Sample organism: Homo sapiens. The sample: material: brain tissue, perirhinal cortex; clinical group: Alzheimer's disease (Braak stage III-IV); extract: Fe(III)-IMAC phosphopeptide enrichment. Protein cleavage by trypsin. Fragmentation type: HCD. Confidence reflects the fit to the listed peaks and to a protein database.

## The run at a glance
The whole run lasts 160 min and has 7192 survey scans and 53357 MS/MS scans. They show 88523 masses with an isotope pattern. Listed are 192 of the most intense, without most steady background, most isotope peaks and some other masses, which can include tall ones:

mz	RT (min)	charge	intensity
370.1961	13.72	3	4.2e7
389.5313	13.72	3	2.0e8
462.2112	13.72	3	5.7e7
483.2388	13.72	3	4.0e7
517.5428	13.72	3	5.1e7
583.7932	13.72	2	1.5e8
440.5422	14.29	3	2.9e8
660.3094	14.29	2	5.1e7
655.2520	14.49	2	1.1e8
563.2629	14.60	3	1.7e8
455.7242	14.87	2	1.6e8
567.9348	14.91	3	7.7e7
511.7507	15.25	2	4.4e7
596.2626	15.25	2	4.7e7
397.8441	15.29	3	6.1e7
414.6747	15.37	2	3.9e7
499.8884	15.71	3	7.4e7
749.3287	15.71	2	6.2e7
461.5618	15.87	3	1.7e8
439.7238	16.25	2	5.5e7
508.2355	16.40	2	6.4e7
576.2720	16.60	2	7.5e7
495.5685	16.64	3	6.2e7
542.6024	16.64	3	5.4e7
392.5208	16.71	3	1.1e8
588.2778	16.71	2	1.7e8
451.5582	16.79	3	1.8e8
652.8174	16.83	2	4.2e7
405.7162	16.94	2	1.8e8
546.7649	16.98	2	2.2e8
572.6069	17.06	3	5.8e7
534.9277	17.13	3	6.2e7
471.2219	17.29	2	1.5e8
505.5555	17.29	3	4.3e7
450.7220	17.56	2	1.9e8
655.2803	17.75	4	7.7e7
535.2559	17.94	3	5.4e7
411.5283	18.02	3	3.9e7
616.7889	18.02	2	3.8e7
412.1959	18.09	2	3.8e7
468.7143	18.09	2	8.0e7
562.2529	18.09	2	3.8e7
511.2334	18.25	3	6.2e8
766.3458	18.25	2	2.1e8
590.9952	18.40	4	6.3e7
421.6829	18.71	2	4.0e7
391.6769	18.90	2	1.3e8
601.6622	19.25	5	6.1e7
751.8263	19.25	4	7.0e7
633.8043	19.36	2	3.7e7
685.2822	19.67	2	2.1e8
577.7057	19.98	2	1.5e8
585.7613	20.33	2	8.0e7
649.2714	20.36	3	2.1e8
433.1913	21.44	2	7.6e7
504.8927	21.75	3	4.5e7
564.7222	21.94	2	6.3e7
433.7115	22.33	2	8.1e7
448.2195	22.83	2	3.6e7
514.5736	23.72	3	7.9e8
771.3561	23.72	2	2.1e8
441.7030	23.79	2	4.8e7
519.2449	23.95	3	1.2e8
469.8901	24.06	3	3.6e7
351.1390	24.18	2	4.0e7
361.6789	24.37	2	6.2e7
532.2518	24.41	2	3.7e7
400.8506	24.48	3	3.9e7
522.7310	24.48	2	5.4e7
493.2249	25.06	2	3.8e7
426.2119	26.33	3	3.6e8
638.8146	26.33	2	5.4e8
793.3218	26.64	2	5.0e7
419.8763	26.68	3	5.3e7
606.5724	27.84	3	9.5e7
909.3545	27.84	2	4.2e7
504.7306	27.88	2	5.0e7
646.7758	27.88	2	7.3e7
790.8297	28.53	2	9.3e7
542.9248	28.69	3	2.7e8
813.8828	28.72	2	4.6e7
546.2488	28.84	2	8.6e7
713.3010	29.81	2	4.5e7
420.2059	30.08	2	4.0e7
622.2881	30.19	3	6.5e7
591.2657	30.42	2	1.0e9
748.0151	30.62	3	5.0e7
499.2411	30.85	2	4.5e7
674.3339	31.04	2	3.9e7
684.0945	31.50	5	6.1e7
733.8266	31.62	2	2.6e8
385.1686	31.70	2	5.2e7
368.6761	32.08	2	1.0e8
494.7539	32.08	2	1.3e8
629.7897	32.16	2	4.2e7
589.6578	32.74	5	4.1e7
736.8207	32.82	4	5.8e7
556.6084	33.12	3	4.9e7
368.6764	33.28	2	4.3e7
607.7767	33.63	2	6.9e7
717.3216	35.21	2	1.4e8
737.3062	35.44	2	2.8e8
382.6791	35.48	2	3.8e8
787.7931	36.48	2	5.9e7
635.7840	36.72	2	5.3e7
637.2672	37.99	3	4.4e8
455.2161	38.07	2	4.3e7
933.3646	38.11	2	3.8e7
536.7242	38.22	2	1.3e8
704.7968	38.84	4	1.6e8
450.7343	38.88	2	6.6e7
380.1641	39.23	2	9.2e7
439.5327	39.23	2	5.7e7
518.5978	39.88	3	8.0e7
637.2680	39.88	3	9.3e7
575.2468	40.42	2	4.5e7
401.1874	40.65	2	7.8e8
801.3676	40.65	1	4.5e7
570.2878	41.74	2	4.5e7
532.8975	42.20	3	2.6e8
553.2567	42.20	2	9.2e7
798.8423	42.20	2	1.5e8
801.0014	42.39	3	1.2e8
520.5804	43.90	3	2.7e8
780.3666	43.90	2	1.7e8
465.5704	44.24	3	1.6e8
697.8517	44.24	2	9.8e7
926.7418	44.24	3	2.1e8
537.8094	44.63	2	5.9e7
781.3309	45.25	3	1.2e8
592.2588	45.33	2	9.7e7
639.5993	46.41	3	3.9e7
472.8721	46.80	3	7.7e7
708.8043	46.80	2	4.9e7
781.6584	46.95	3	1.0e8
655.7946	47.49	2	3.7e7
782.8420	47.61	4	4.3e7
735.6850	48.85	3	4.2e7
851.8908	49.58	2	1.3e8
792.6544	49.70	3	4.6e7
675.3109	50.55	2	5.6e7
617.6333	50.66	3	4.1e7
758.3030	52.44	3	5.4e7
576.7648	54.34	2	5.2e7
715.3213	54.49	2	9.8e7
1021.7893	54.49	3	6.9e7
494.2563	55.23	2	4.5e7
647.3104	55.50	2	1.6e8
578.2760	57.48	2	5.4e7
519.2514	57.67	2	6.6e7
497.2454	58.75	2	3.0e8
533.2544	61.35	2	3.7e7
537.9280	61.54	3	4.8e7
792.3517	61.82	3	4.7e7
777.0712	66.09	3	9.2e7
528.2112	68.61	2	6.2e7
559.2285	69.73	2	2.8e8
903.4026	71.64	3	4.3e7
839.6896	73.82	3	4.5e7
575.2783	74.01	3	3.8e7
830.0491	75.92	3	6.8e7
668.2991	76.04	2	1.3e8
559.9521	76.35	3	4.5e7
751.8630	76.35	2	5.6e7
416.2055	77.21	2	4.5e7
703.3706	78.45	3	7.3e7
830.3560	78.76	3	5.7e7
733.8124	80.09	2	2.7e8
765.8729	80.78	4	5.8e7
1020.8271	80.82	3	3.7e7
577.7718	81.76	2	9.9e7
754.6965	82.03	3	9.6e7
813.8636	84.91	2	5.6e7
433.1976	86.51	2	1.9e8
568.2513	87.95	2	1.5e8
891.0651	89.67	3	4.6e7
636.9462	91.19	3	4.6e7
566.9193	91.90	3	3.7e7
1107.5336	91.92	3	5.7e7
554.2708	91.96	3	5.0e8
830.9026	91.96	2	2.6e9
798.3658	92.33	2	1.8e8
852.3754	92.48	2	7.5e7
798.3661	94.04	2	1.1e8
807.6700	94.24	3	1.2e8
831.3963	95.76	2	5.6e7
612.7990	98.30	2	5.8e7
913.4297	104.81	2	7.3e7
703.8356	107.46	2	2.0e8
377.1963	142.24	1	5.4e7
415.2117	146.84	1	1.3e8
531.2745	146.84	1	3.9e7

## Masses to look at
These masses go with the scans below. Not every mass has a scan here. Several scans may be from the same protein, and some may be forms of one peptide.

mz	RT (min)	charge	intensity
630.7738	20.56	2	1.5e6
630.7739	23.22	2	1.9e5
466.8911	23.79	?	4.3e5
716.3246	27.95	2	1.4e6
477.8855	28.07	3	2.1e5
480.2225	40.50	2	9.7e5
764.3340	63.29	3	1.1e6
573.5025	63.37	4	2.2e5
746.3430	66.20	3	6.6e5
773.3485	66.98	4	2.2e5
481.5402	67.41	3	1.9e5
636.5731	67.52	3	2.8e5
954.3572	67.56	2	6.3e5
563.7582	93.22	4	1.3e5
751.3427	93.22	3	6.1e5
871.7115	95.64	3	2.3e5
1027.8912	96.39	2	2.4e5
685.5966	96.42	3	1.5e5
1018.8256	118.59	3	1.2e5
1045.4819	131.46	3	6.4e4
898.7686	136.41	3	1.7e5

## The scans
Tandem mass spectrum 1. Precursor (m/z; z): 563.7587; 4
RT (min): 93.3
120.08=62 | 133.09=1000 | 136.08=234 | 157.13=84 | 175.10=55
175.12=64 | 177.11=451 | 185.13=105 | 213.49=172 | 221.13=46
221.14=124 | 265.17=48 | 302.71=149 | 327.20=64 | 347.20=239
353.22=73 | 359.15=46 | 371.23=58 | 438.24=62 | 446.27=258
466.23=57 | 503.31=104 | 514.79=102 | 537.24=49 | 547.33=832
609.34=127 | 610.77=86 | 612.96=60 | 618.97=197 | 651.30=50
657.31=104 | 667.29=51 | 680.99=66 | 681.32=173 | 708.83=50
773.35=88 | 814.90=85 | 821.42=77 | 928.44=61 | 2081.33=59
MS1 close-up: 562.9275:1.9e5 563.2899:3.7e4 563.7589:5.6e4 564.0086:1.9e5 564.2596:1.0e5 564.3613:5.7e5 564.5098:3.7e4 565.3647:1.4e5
Rank 1: IADPEHDHTGFLT[Phospho]EYVATR
Estimated confidence: 0.99
Source protein: Mitogen-activated protein kinase 3 (MAPK3, P27361)
Annotated peaks: 446.27 -> y4, 347.20 -> y3, 136.08 -> immonium Y, 609.34 -> y5, 185.13 -> b2, 773.35 -> b14-98^2, 610.77 -> b11^2, 814.90 -> y14-98^2, 157.13 -> a2, 821.42 -> y7-98, 175.12 -> y1, 120.08 -> immonium F, 708.83 -> b13-98^2, 537.24 -> b10^2

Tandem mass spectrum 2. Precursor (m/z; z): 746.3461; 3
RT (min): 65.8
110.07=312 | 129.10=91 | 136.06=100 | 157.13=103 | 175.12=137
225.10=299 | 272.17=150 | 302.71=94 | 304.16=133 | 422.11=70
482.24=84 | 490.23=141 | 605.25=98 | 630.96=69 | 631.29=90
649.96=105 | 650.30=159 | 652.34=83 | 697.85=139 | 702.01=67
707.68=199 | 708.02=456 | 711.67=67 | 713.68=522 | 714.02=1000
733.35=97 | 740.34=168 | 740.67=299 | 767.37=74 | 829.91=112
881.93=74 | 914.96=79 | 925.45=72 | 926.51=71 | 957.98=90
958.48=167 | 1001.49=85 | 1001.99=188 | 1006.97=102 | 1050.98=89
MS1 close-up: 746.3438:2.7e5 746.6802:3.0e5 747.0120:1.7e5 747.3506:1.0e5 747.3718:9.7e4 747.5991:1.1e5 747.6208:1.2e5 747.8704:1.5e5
Rank 1: HSSGIVADLSEQS[Phospho]LKDGEER
Estimated confidence: 0.60
Not ruled out: HSSGIVADLS[Phospho]EQSLKDGEER (prob. 0.40)
The doubt is over which residue is modified.
Source protein: Protein phosphatase 1 regulatory subunit 7 (PPP1R7, Q15435)
Annotated peaks (first sequence): 714.02 -> precursor-98^3+i, 713.68 -> precursor-98^3, 110.07 -> immonium H, 225.10 -> b2, 740.67 -> precursor-17^3, 1001.99 -> y19-98^2+i, 740.34 -> precursor-18^3, 958.48 -> y18-98^2+i, 490.23 -> y4, 175.12 -> y1, 304.16 -> y2, 1006.97 -> y18^2, 605.25 -> y5, 733.35 -> y6, 957.98 -> y18-98^2, 1001.49 -> y19-98^2, 482.24 -> b5, 652.34 -> b7, 767.37 -> b8

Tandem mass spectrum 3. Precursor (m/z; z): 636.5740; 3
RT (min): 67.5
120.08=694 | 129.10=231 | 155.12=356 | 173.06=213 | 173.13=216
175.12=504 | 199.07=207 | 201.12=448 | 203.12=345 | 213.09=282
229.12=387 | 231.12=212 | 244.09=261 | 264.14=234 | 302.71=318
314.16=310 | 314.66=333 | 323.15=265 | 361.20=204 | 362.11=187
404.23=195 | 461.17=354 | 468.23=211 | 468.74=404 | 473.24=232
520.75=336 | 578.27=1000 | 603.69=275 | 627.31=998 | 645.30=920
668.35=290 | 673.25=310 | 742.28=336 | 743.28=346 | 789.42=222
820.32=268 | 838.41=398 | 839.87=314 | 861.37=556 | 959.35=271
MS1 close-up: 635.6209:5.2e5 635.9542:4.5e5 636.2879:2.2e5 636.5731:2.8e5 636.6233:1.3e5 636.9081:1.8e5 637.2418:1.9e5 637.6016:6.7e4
Rank 1: VMDDPDFESEGS[Phospho]DTQR
Estimated confidence: 0.98
Source protein: Rab-like protein 6 (RABL6, Q3YEC7)
Annotated peaks: 645.30 -> y6-98, 120.08 -> immonium F, 861.37 -> y8-98, 175.12 -> y1, 461.17 -> b4, 203.12 -> a2, 673.25 -> b6, 959.35 -> y8, 820.32 -> b7, 323.15 -> y6-98^2, 231.12 -> b2, 404.23 -> y3

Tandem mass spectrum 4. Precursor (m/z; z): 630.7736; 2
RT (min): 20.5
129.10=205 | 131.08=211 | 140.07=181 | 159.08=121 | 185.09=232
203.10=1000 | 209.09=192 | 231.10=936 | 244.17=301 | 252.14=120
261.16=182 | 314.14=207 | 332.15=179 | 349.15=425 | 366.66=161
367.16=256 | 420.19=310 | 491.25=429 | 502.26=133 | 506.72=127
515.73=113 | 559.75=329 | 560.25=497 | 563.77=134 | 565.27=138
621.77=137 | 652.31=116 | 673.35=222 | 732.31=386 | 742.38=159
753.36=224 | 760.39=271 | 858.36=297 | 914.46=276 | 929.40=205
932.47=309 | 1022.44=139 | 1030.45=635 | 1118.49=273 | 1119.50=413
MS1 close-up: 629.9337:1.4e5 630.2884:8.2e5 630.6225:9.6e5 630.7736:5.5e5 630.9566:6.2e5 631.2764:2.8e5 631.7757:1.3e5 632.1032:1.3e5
Rank 1: TETAST[Phospho]VTENK
Estimated confidence: 0.80
Not ruled out: TETAS[Phospho]TVTENK (prob. 0.15)
The doubt is over which residue is modified.
Source protein: Tyrosine-protein phosphatase non-receptor type substrate 1 (SIRPA, P78324)
Annotated peaks (first sequence): 203.10 -> a2, 231.10 -> b2, 1030.45 -> y9, 491.25 -> y4, 932.47 -> y9-98, 858.36 -> y7, 760.39 -> y7-98, 673.35 -> y6-98, 131.08 -> int(AS-28), 314.14 -> b3-18, 129.10 -> y1-18, 929.40 -> y8, 261.16 -> y2, 332.15 -> b3, 621.77 -> precursor-18^2, 506.72 -> y9-18^2, 159.08 -> int(AS), 515.73 -> y9^2

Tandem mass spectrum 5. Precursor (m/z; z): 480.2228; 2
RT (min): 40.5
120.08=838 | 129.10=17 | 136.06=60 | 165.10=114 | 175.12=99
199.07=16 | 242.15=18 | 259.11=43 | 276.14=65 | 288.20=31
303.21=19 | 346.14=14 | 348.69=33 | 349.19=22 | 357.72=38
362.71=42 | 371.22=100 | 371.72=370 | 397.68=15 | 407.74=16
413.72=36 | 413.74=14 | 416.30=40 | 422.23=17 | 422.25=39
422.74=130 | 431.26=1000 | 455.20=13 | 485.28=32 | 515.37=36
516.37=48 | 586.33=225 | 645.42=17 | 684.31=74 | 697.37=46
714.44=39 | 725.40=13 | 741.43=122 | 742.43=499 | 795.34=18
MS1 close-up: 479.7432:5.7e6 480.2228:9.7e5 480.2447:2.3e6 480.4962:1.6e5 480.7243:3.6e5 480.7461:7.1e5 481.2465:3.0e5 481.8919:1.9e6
Rank 1: FQTQS[Phospho]LR
Estimated confidence: 0.95
Source protein: Multiple C2 and transmembrane domain-containing protein 1 (MCTP1, Q6DN14)
Annotated peaks: 120.08 -> immonium F, 586.33 -> y5-98, 175.12 -> y1, 684.31 -> y5, 276.14 -> b2, 259.11 -> b2-17, 485.28 -> y4-98, 288.20 -> y2, 349.19 -> a3, 795.34 -> y6-17, 397.68 -> y6-18^2, 455.20 -> y3

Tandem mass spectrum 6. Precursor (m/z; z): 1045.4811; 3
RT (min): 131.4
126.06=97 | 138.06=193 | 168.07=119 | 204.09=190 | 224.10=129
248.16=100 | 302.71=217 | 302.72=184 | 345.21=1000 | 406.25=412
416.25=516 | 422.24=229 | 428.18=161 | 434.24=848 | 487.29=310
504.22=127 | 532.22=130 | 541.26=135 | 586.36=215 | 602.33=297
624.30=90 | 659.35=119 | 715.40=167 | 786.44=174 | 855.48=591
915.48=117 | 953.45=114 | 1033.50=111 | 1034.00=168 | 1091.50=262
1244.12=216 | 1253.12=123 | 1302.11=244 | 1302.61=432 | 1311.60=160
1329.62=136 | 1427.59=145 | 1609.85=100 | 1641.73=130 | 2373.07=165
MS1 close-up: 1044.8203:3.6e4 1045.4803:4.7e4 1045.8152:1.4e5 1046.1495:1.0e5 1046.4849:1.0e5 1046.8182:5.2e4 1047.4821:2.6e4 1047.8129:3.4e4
Rank 1: GS[Phospho]PPLPAGPVPSQDITLSS[Phospho]EEEAEVAAPTK
Estimated confidence: 0.60
Not ruled out: GS[Phospho]PPLPAGPVPSQDITLS[Phospho]SEEEAEVAAPTK (prob. 0.35)
The doubt is over which residue is modified.
Source protein: Rab-like protein 6 (RABL6, Q3YEC7)
Annotated peaks (first sequence): 345.21 -> y3, 434.24 -> b5-98, 855.48 -> b10-98, 416.25 -> y4, 1302.61 -> y25^2+i, 487.29 -> y5, 602.33 -> b7-98, 1091.50 -> y20^2, 1302.11 -> y25^2, 422.24 -> int(PAGPV), 586.36 -> y6, 786.44 -> y8, 715.40 -> y7, 428.18 -> int(PSQD), 1427.59 -> y13, 1329.62 -> y13-98, 541.26 -> int(PSQDI), 532.22 -> b5, 1641.73 -> y15, 224.10 -> b3-98, 504.22 -> a5, 1253.12 -> y25-98^2, 659.35 -> b8-98, 915.48 -> y9, 953.45 -> b10, 248.16 -> y2, 1609.85 -> b17-98, 624.30 -> int(PVPSQD)

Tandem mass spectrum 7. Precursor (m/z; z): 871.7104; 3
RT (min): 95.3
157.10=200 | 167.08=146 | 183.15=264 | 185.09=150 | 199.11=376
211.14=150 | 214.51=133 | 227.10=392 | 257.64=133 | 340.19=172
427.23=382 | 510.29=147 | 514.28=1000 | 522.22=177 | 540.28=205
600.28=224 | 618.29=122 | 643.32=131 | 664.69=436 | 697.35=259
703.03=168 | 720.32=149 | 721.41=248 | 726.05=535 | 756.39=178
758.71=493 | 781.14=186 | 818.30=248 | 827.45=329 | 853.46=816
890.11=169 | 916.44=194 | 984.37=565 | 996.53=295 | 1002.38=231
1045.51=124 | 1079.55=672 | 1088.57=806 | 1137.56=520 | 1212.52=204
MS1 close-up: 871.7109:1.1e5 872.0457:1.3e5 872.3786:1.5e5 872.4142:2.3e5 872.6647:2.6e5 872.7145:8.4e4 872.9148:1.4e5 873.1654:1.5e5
Rank 1: VFSSSQPNLC[Carbamidomethyl]C[Carbamidomethyl]SS[Phospho]PEPLEPGGAGR
Estimated confidence: 0.25
Not ruled out: VFSSS[Phospho]QPNLC[Carbamidomethyl]C[Carbamidomethyl]SSPEPLEPGGAGR (prob. 0.10); VFSS[Phospho]SQPNLC[Carbamidomethyl]C[Carbamidomethyl]SSPEPLEPGGAGR (prob. 0.10); VFS[Phospho]SSQPNLC[Carbamidomethyl]C[Carbamidomethyl]SSPEPLEPGGAGR (prob. 0.10)
The doubt is over which residue is modified.
Source protein: Multiple C2 and transmembrane domain-containing protein 1 (MCTP1, Q6DN14), if the peptide is right
Annotated peaks (first sequence): 514.28 -> y6, 853.46 -> y9, 1079.55 -> y11, 427.23 -> y9^2, 540.28 -> y11^2, 340.19 -> int(EPL), 257.64 -> y6^2, 643.32 -> y7, 618.29 -> b6-18

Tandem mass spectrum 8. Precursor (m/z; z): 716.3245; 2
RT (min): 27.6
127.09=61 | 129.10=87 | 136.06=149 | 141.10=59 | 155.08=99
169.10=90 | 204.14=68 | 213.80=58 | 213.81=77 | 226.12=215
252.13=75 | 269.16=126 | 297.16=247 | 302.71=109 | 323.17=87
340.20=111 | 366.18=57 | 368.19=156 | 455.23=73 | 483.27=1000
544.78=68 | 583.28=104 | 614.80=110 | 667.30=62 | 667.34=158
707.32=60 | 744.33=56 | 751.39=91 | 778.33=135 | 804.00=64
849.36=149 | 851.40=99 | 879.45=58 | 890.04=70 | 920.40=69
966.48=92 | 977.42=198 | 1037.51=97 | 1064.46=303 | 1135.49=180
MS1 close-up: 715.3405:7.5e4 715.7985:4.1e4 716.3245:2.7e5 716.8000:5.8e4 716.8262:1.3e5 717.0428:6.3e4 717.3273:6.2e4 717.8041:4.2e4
Rank 1: GPAAASGAAGGT[Phospho]PPGGR
Estimated confidence: 0.99
Source protein: Multiple C2 and transmembrane domain-containing protein 1 (MCTP1, Q6DN14)
Annotated peaks: 483.27 -> y5, 1064.46 -> y12, 297.16 -> b4, 226.12 -> b3, 977.42 -> y11, 1135.49 -> y13, 667.34 -> precursor-98^2, 368.19 -> b5, 849.36 -> y9, 778.33 -> y8, 269.16 -> a4, 340.20 -> a5, 583.28 -> b8, 851.40 -> b12-98, 155.08 -> b2, 1037.51 -> y13-98, 966.48 -> y12-98, 751.39 -> y9-98, 169.10 -> int(PA), 252.13 -> int(PPG), 455.23 -> b6, 920.40 -> y10, 127.09 -> a2, 707.32 -> precursor-18^2, 141.10 -> int(PA-28), 879.45 -> y11-98

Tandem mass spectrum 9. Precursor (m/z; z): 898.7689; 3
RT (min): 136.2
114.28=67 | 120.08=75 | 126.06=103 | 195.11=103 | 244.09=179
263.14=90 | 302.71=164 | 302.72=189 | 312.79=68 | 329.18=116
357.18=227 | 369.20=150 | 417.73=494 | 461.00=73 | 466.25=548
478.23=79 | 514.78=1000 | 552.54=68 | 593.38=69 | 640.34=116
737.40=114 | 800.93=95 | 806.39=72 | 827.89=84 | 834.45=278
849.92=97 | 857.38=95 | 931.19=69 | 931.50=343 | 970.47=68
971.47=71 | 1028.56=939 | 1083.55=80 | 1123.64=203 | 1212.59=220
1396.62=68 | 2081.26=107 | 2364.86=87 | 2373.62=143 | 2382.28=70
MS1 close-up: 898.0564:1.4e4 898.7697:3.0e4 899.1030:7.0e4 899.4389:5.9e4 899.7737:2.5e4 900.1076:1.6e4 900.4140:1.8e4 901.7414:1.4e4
Rank 1: S[Phospho]SSLPGTAC[Carbamidomethyl]LEQLLEPPPPPAEPAR
Estimated confidence: 0.30
Not ruled out: SSS[Phospho]LPGTAC[Carbamidomethyl]LEQLLEPPPPPAEPAR (prob. 0.25); SS[Phospho]SLPGTAC[Carbamidomethyl]LEQLLEPPPPPAEPAR (prob. 0.20); SSSLPGT[Phospho]AC[Carbamidomethyl]LEQLLEPPPPPAEPAR (prob. 0.10)
The doubt is over which residue is modified.
Source protein: Multiple C2 and transmembrane domain-containing protein 1 (MCTP1, Q6DN14)
Annotated peaks (first sequence): 514.78 -> y10^2, 1028.56 -> y10, 466.25 -> y9^2, 417.73 -> y8^2, 931.50 -> y9, 834.45 -> y8, 357.18 -> b4-98, 244.09 -> b3-98, 369.20 -> y7^2, 640.34 -> y6, 737.40 -> y7, 195.11 -> int(PP)

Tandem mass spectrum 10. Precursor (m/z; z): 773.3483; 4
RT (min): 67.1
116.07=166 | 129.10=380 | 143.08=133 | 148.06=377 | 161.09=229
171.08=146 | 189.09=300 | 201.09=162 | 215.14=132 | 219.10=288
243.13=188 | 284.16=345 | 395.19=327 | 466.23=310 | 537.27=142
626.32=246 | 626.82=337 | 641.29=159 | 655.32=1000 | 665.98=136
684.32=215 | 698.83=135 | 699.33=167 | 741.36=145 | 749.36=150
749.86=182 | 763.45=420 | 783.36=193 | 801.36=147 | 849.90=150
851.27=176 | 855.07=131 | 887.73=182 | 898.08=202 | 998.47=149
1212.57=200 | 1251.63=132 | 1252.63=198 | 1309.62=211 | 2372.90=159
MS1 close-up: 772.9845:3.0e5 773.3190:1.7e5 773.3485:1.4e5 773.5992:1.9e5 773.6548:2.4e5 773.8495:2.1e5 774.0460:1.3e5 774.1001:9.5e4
Rank 1: STLESEKPGS[Phospho]PEAAETSPPSNIIDHC[Carbamidomethyl]EK
Estimated confidence: 0.70
Not ruled out: STLES[Phospho]EKPGSPEAAETSPPSNIIDHC[Carbamidomethyl]EK (prob. 0.15)
The doubt is over which residue is modified.
Source protein: Remodeling and spacing factor 1 (RSF1, Q96T23)
Annotated peaks (first sequence): 655.32 -> y11^2, 129.10 -> y1-18, 284.16 -> b3-18, 189.09 -> b2, 161.09 -> a2, 1309.62 -> y11, 1212.57 -> y10, 749.86 -> y13^2+i, 699.33 -> y12^2+i, 749.36 -> y13^2, 801.36 -> y6, 171.08 -> b2-18, 698.83 -> y12^2

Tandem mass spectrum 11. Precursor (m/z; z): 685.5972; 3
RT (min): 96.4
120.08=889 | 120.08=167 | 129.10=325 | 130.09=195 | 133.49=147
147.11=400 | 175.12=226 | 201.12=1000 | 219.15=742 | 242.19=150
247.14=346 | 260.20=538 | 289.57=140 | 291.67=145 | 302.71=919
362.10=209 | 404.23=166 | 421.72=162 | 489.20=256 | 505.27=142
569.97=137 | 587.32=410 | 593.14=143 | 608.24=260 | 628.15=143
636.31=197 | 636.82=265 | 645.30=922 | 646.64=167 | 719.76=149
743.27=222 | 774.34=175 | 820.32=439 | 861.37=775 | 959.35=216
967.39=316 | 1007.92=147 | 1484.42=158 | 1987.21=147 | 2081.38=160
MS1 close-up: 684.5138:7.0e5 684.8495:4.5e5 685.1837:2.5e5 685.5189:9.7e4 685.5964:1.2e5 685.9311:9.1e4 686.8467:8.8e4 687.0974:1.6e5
Relative to scan 3, this peptide measures about 147.07 Da heavier. Shared peaks include that scan's y1, y3 and y8. Moved by the same mass: scan 3's b4 to 608.24 (b5 here), b6 to 820.32 (b7 here), b7 to 967.39 (b8 here).
Rank 1: FVMDDPDFESEGS[Phospho]DTQR
Estimated confidence: 0.98
Source protein: Rab-like protein 6 (RABL6, Q3YEC7)
Annotated peaks: 645.30 -> y6-98, 120.08 -> immonium F, 861.37 -> y8-98, 219.15 -> a2, 820.32 -> b7, 247.14 -> b2, 967.39 -> b8, 608.24 -> b5, 489.20 -> int(PDFE), 175.12 -> y1, 743.27 -> y6, 959.35 -> y8, 362.10 -> int(MDD), 774.34 -> y7-98, 404.23 -> y3

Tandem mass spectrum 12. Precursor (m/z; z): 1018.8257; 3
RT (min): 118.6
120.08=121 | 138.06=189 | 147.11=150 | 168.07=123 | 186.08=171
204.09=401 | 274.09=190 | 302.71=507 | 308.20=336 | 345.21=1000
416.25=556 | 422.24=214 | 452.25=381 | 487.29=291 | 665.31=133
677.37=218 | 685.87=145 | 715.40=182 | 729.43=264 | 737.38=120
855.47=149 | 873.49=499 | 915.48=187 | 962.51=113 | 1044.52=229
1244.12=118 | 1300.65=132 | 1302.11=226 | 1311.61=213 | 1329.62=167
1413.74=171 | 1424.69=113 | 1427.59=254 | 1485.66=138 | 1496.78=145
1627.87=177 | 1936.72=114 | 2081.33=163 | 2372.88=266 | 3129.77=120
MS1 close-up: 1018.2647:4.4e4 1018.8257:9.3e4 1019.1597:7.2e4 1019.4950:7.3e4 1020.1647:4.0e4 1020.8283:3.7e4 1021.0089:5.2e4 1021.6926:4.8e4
Rank 1: GSPPLPAGPVPSQDITLSS[Phospho]EEEAEVAAPTK
Estimated confidence: 0.70
Not ruled out: GSPPLPAGPVPSQDITLS[Phospho]SEEEAEVAAPTK (prob. 0.20)
The doubt is over which residue is modified.
Source protein: Rab-like protein 6 (RABL6, Q3YEC7)
Annotated peaks (first sequence): 345.21 -> y3, 416.25 -> y4, 873.49 -> b10, 452.25 -> b5, 308.20 -> int(PPL), 487.29 -> y5, 1427.59 -> y13, 1044.52 -> y10, 1302.11 -> y25^2, 677.37 -> b8, 422.24 -> int(PAGPV), 915.48 -> y9, 715.40 -> y7, 1627.87 -> b17, 1413.74 -> b15, 1329.62 -> y13-98, 147.11 -> y1, 855.47 -> b10-18, 1496.78 -> b16-18, 665.31 -> y13-98^2, 1300.65 -> b14

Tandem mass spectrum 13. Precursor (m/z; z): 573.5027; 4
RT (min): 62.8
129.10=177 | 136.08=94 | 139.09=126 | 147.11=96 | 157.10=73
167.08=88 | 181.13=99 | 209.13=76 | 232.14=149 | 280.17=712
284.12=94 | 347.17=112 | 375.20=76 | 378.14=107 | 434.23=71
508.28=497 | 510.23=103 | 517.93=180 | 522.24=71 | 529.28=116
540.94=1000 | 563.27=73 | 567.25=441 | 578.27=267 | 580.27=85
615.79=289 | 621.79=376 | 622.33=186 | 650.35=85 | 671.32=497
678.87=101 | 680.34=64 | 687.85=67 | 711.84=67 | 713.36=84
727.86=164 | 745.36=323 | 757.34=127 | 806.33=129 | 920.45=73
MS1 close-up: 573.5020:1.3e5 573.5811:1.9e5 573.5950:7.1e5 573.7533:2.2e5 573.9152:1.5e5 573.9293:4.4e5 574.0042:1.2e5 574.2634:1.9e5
Rank 1: RPWPQHQC[Carbamidomethyl]S[Phospho]APADLGYDGR
Estimated confidence: 0.90
Source protein: Protein phosphatase 1E (PPM1E, Q8WY54)
Annotated peaks: 567.25 -> y5, 615.79 -> b10-98^2, 232.14 -> y2, 806.33 -> b13^2, 757.34 -> b13-98^2, 347.17 -> y3, 510.23 -> y4, 284.12 -> int(PAD), 136.08 -> immonium Y, 580.27 -> b9-98^2, 680.34 -> y6

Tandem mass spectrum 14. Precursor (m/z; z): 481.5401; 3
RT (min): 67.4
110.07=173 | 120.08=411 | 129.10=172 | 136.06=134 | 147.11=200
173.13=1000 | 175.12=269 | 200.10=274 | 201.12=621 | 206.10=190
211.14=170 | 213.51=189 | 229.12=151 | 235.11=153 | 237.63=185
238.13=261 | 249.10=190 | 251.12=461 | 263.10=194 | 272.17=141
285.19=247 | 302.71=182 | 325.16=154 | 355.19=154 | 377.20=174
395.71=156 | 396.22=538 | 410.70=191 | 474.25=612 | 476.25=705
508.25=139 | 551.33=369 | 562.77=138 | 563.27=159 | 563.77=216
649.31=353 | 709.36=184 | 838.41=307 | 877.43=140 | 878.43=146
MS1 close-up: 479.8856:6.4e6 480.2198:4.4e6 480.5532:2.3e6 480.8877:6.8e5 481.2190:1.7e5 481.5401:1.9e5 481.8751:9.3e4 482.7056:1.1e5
Rank 1: MFDLET[Phospho]NEHVK
Estimated confidence: 0.90
Source protein: A-type potassium channel modulatory protein DPP6 (DPP6, P42658)
Annotated peaks: 476.25 -> y8-98^2, 251.12 -> a2, 120.08 -> immonium F, 838.41 -> y7-98, 147.11 -> y1, 709.36 -> y6-98, 110.07 -> immonium H, 129.10 -> y1-18, 355.19 -> y6-98^2

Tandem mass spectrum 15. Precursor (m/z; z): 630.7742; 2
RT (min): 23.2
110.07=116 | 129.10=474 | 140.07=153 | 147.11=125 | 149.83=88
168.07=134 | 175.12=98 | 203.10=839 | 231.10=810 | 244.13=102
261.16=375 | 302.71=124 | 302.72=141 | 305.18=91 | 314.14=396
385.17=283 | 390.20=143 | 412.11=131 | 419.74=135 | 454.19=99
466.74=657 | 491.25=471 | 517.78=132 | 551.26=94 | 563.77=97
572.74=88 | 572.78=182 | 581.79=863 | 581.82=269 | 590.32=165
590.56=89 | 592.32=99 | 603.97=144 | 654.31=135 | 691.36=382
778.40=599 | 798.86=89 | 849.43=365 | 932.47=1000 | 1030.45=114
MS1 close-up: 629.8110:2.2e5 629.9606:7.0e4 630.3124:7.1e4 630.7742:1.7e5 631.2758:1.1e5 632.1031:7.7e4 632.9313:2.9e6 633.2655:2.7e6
Rank 1: TET[Phospho]ASTVTENK
Estimated confidence: 0.99
Source protein: Tyrosine-protein phosphatase non-receptor type substrate 1 (SIRPA, P78324)
Annotated peaks: 932.47 -> y9-98, 581.79 -> precursor-98^2, 203.10 -> a2, 231.10 -> b2, 466.74 -> y9-98^2, 778.40 -> y7, 129.10 -> y1-18, 491.25 -> y4, 314.14 -> b3-98, 691.36 -> y6, 261.16 -> y2, 849.43 -> y8, 385.17 -> b4-98, 590.32 -> y5, 390.20 -> y3, 412.11 -> b3, 147.11 -> y1, 1030.45 -> y9, 244.13 -> y2-17

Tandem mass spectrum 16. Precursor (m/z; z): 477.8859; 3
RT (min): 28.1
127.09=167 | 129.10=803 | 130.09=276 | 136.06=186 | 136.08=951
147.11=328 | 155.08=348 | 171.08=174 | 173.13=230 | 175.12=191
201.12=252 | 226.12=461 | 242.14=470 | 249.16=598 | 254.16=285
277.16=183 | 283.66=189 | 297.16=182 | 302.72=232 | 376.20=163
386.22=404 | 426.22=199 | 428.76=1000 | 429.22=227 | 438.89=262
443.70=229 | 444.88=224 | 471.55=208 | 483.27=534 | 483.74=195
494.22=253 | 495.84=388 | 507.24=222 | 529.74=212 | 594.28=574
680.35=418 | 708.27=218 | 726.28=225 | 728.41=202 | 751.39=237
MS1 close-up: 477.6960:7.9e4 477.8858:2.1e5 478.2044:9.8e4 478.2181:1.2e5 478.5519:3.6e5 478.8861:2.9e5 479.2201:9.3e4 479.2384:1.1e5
The same neutral mass as scan 8, at another charge and at about the same time. Shared peaks include scan 8's b2, b3, b4 and y5.
Rank 1: GPAAASGAAGGT[Phospho]PPGGR
Estimated confidence: 0.99
Source protein: Multiple C2 and transmembrane domain-containing protein 1 (MCTP1, Q6DN14)
Annotated peaks: 483.27 -> y5, 242.14 -> y5^2, 226.12 -> b3, 680.35 -> y8-98, 386.22 -> y4, 155.08 -> b2, 751.39 -> y9-98, 483.74 -> y12-98^2, 175.12 -> y1, 283.66 -> y6-98^2, 297.16 -> b4, 127.09 -> a2, 376.20 -> y9-98^2

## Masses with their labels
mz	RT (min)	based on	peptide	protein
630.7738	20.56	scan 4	TETAST[Phospho]VTENK (site uncertain)	SIRPA
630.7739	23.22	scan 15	TET[Phospho]ASTVTENK	SIRPA
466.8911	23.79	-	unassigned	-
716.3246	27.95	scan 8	GPAAASGAAGGT[Phospho]PPGGR	MCTP1
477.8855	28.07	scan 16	GPAAASGAAGGT[Phospho]PPGGR	MCTP1
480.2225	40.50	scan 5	FQTQS[Phospho]LR	MCTP1
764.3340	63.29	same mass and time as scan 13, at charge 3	RPWPQHQC[Carbamidomethyl]S[Phospho]APADLGYDGR	PPM1E
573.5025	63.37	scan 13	RPWPQHQC[Carbamidomethyl]S[Phospho]APADLGYDGR	PPM1E
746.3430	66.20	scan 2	HSSGIVADLSEQS[Phospho]LKDGEER (site uncertain)	PPP1R7
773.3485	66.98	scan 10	STLESEKPGS[Phospho]PEAAETSPPSNIIDHC[Carbamidomethyl]EK (site uncertain)	RSF1
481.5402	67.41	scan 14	MFDLET[Phospho]NEHVK	DPP6
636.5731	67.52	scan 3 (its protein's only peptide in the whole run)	VMDDPDFESEGS[Phospho]DTQR	RABL6 (rests on one peptide)
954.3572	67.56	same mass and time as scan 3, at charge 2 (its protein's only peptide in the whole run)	VMDDPDFESEGS[Phospho]DTQR	RABL6 (rests on one peptide)
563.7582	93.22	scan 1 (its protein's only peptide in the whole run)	IADPEHDHTGFLT[Phospho]EYVATR	MAPK3 (rests on one peptide)
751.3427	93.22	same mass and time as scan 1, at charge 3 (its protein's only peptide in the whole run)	IADPEHDHTGFLT[Phospho]EYVATR	MAPK3 (rests on one peptide)
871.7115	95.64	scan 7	VFSSSQPNLC[Carbamidomethyl]C[Carbamidomethyl]SS[Phospho]PEPLEPGGAGR (only a guess)	MCTP1, if the peptide is right
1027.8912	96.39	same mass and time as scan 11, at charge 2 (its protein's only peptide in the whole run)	FVMDDPDFESEGS[Phospho]DTQR	RABL6 (rests on one peptide)
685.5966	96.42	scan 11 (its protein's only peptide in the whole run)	FVMDDPDFESEGS[Phospho]DTQR	RABL6 (rests on one peptide)
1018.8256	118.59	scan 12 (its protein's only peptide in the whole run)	GSPPLPAGPVPSQDITLSS[Phospho]EEEAEVAAPTK (site uncertain)	RABL6 (rests on one peptide)
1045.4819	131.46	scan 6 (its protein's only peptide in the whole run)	GS[Phospho]PPLPAGPVPSQDITLSS[Phospho]EEEAEVAAPTK (site uncertain)	RABL6 (rests on one peptide)
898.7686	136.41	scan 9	S[Phospho]SSLPGTAC[Carbamidomethyl]LEQLLEPPPPPAEPAR (site uncertain)	MCTP1

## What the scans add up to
- Scans 3, 6, 11 and 12: 3 peptides of Rab-like protein 6 (RABL6, Q3YEC7). These scans cover residues 453-482 and 568-584 of its 729 residues.
- Scans 5, 8, 9 and 16: 3 peptides of Multiple C2 and transmembrane domain-containing protein 1 (MCTP1, Q6DN14). These scans cover residues 135-151, 198-222 and 451-457 of its 999 residues. Scan 7 may belong here too.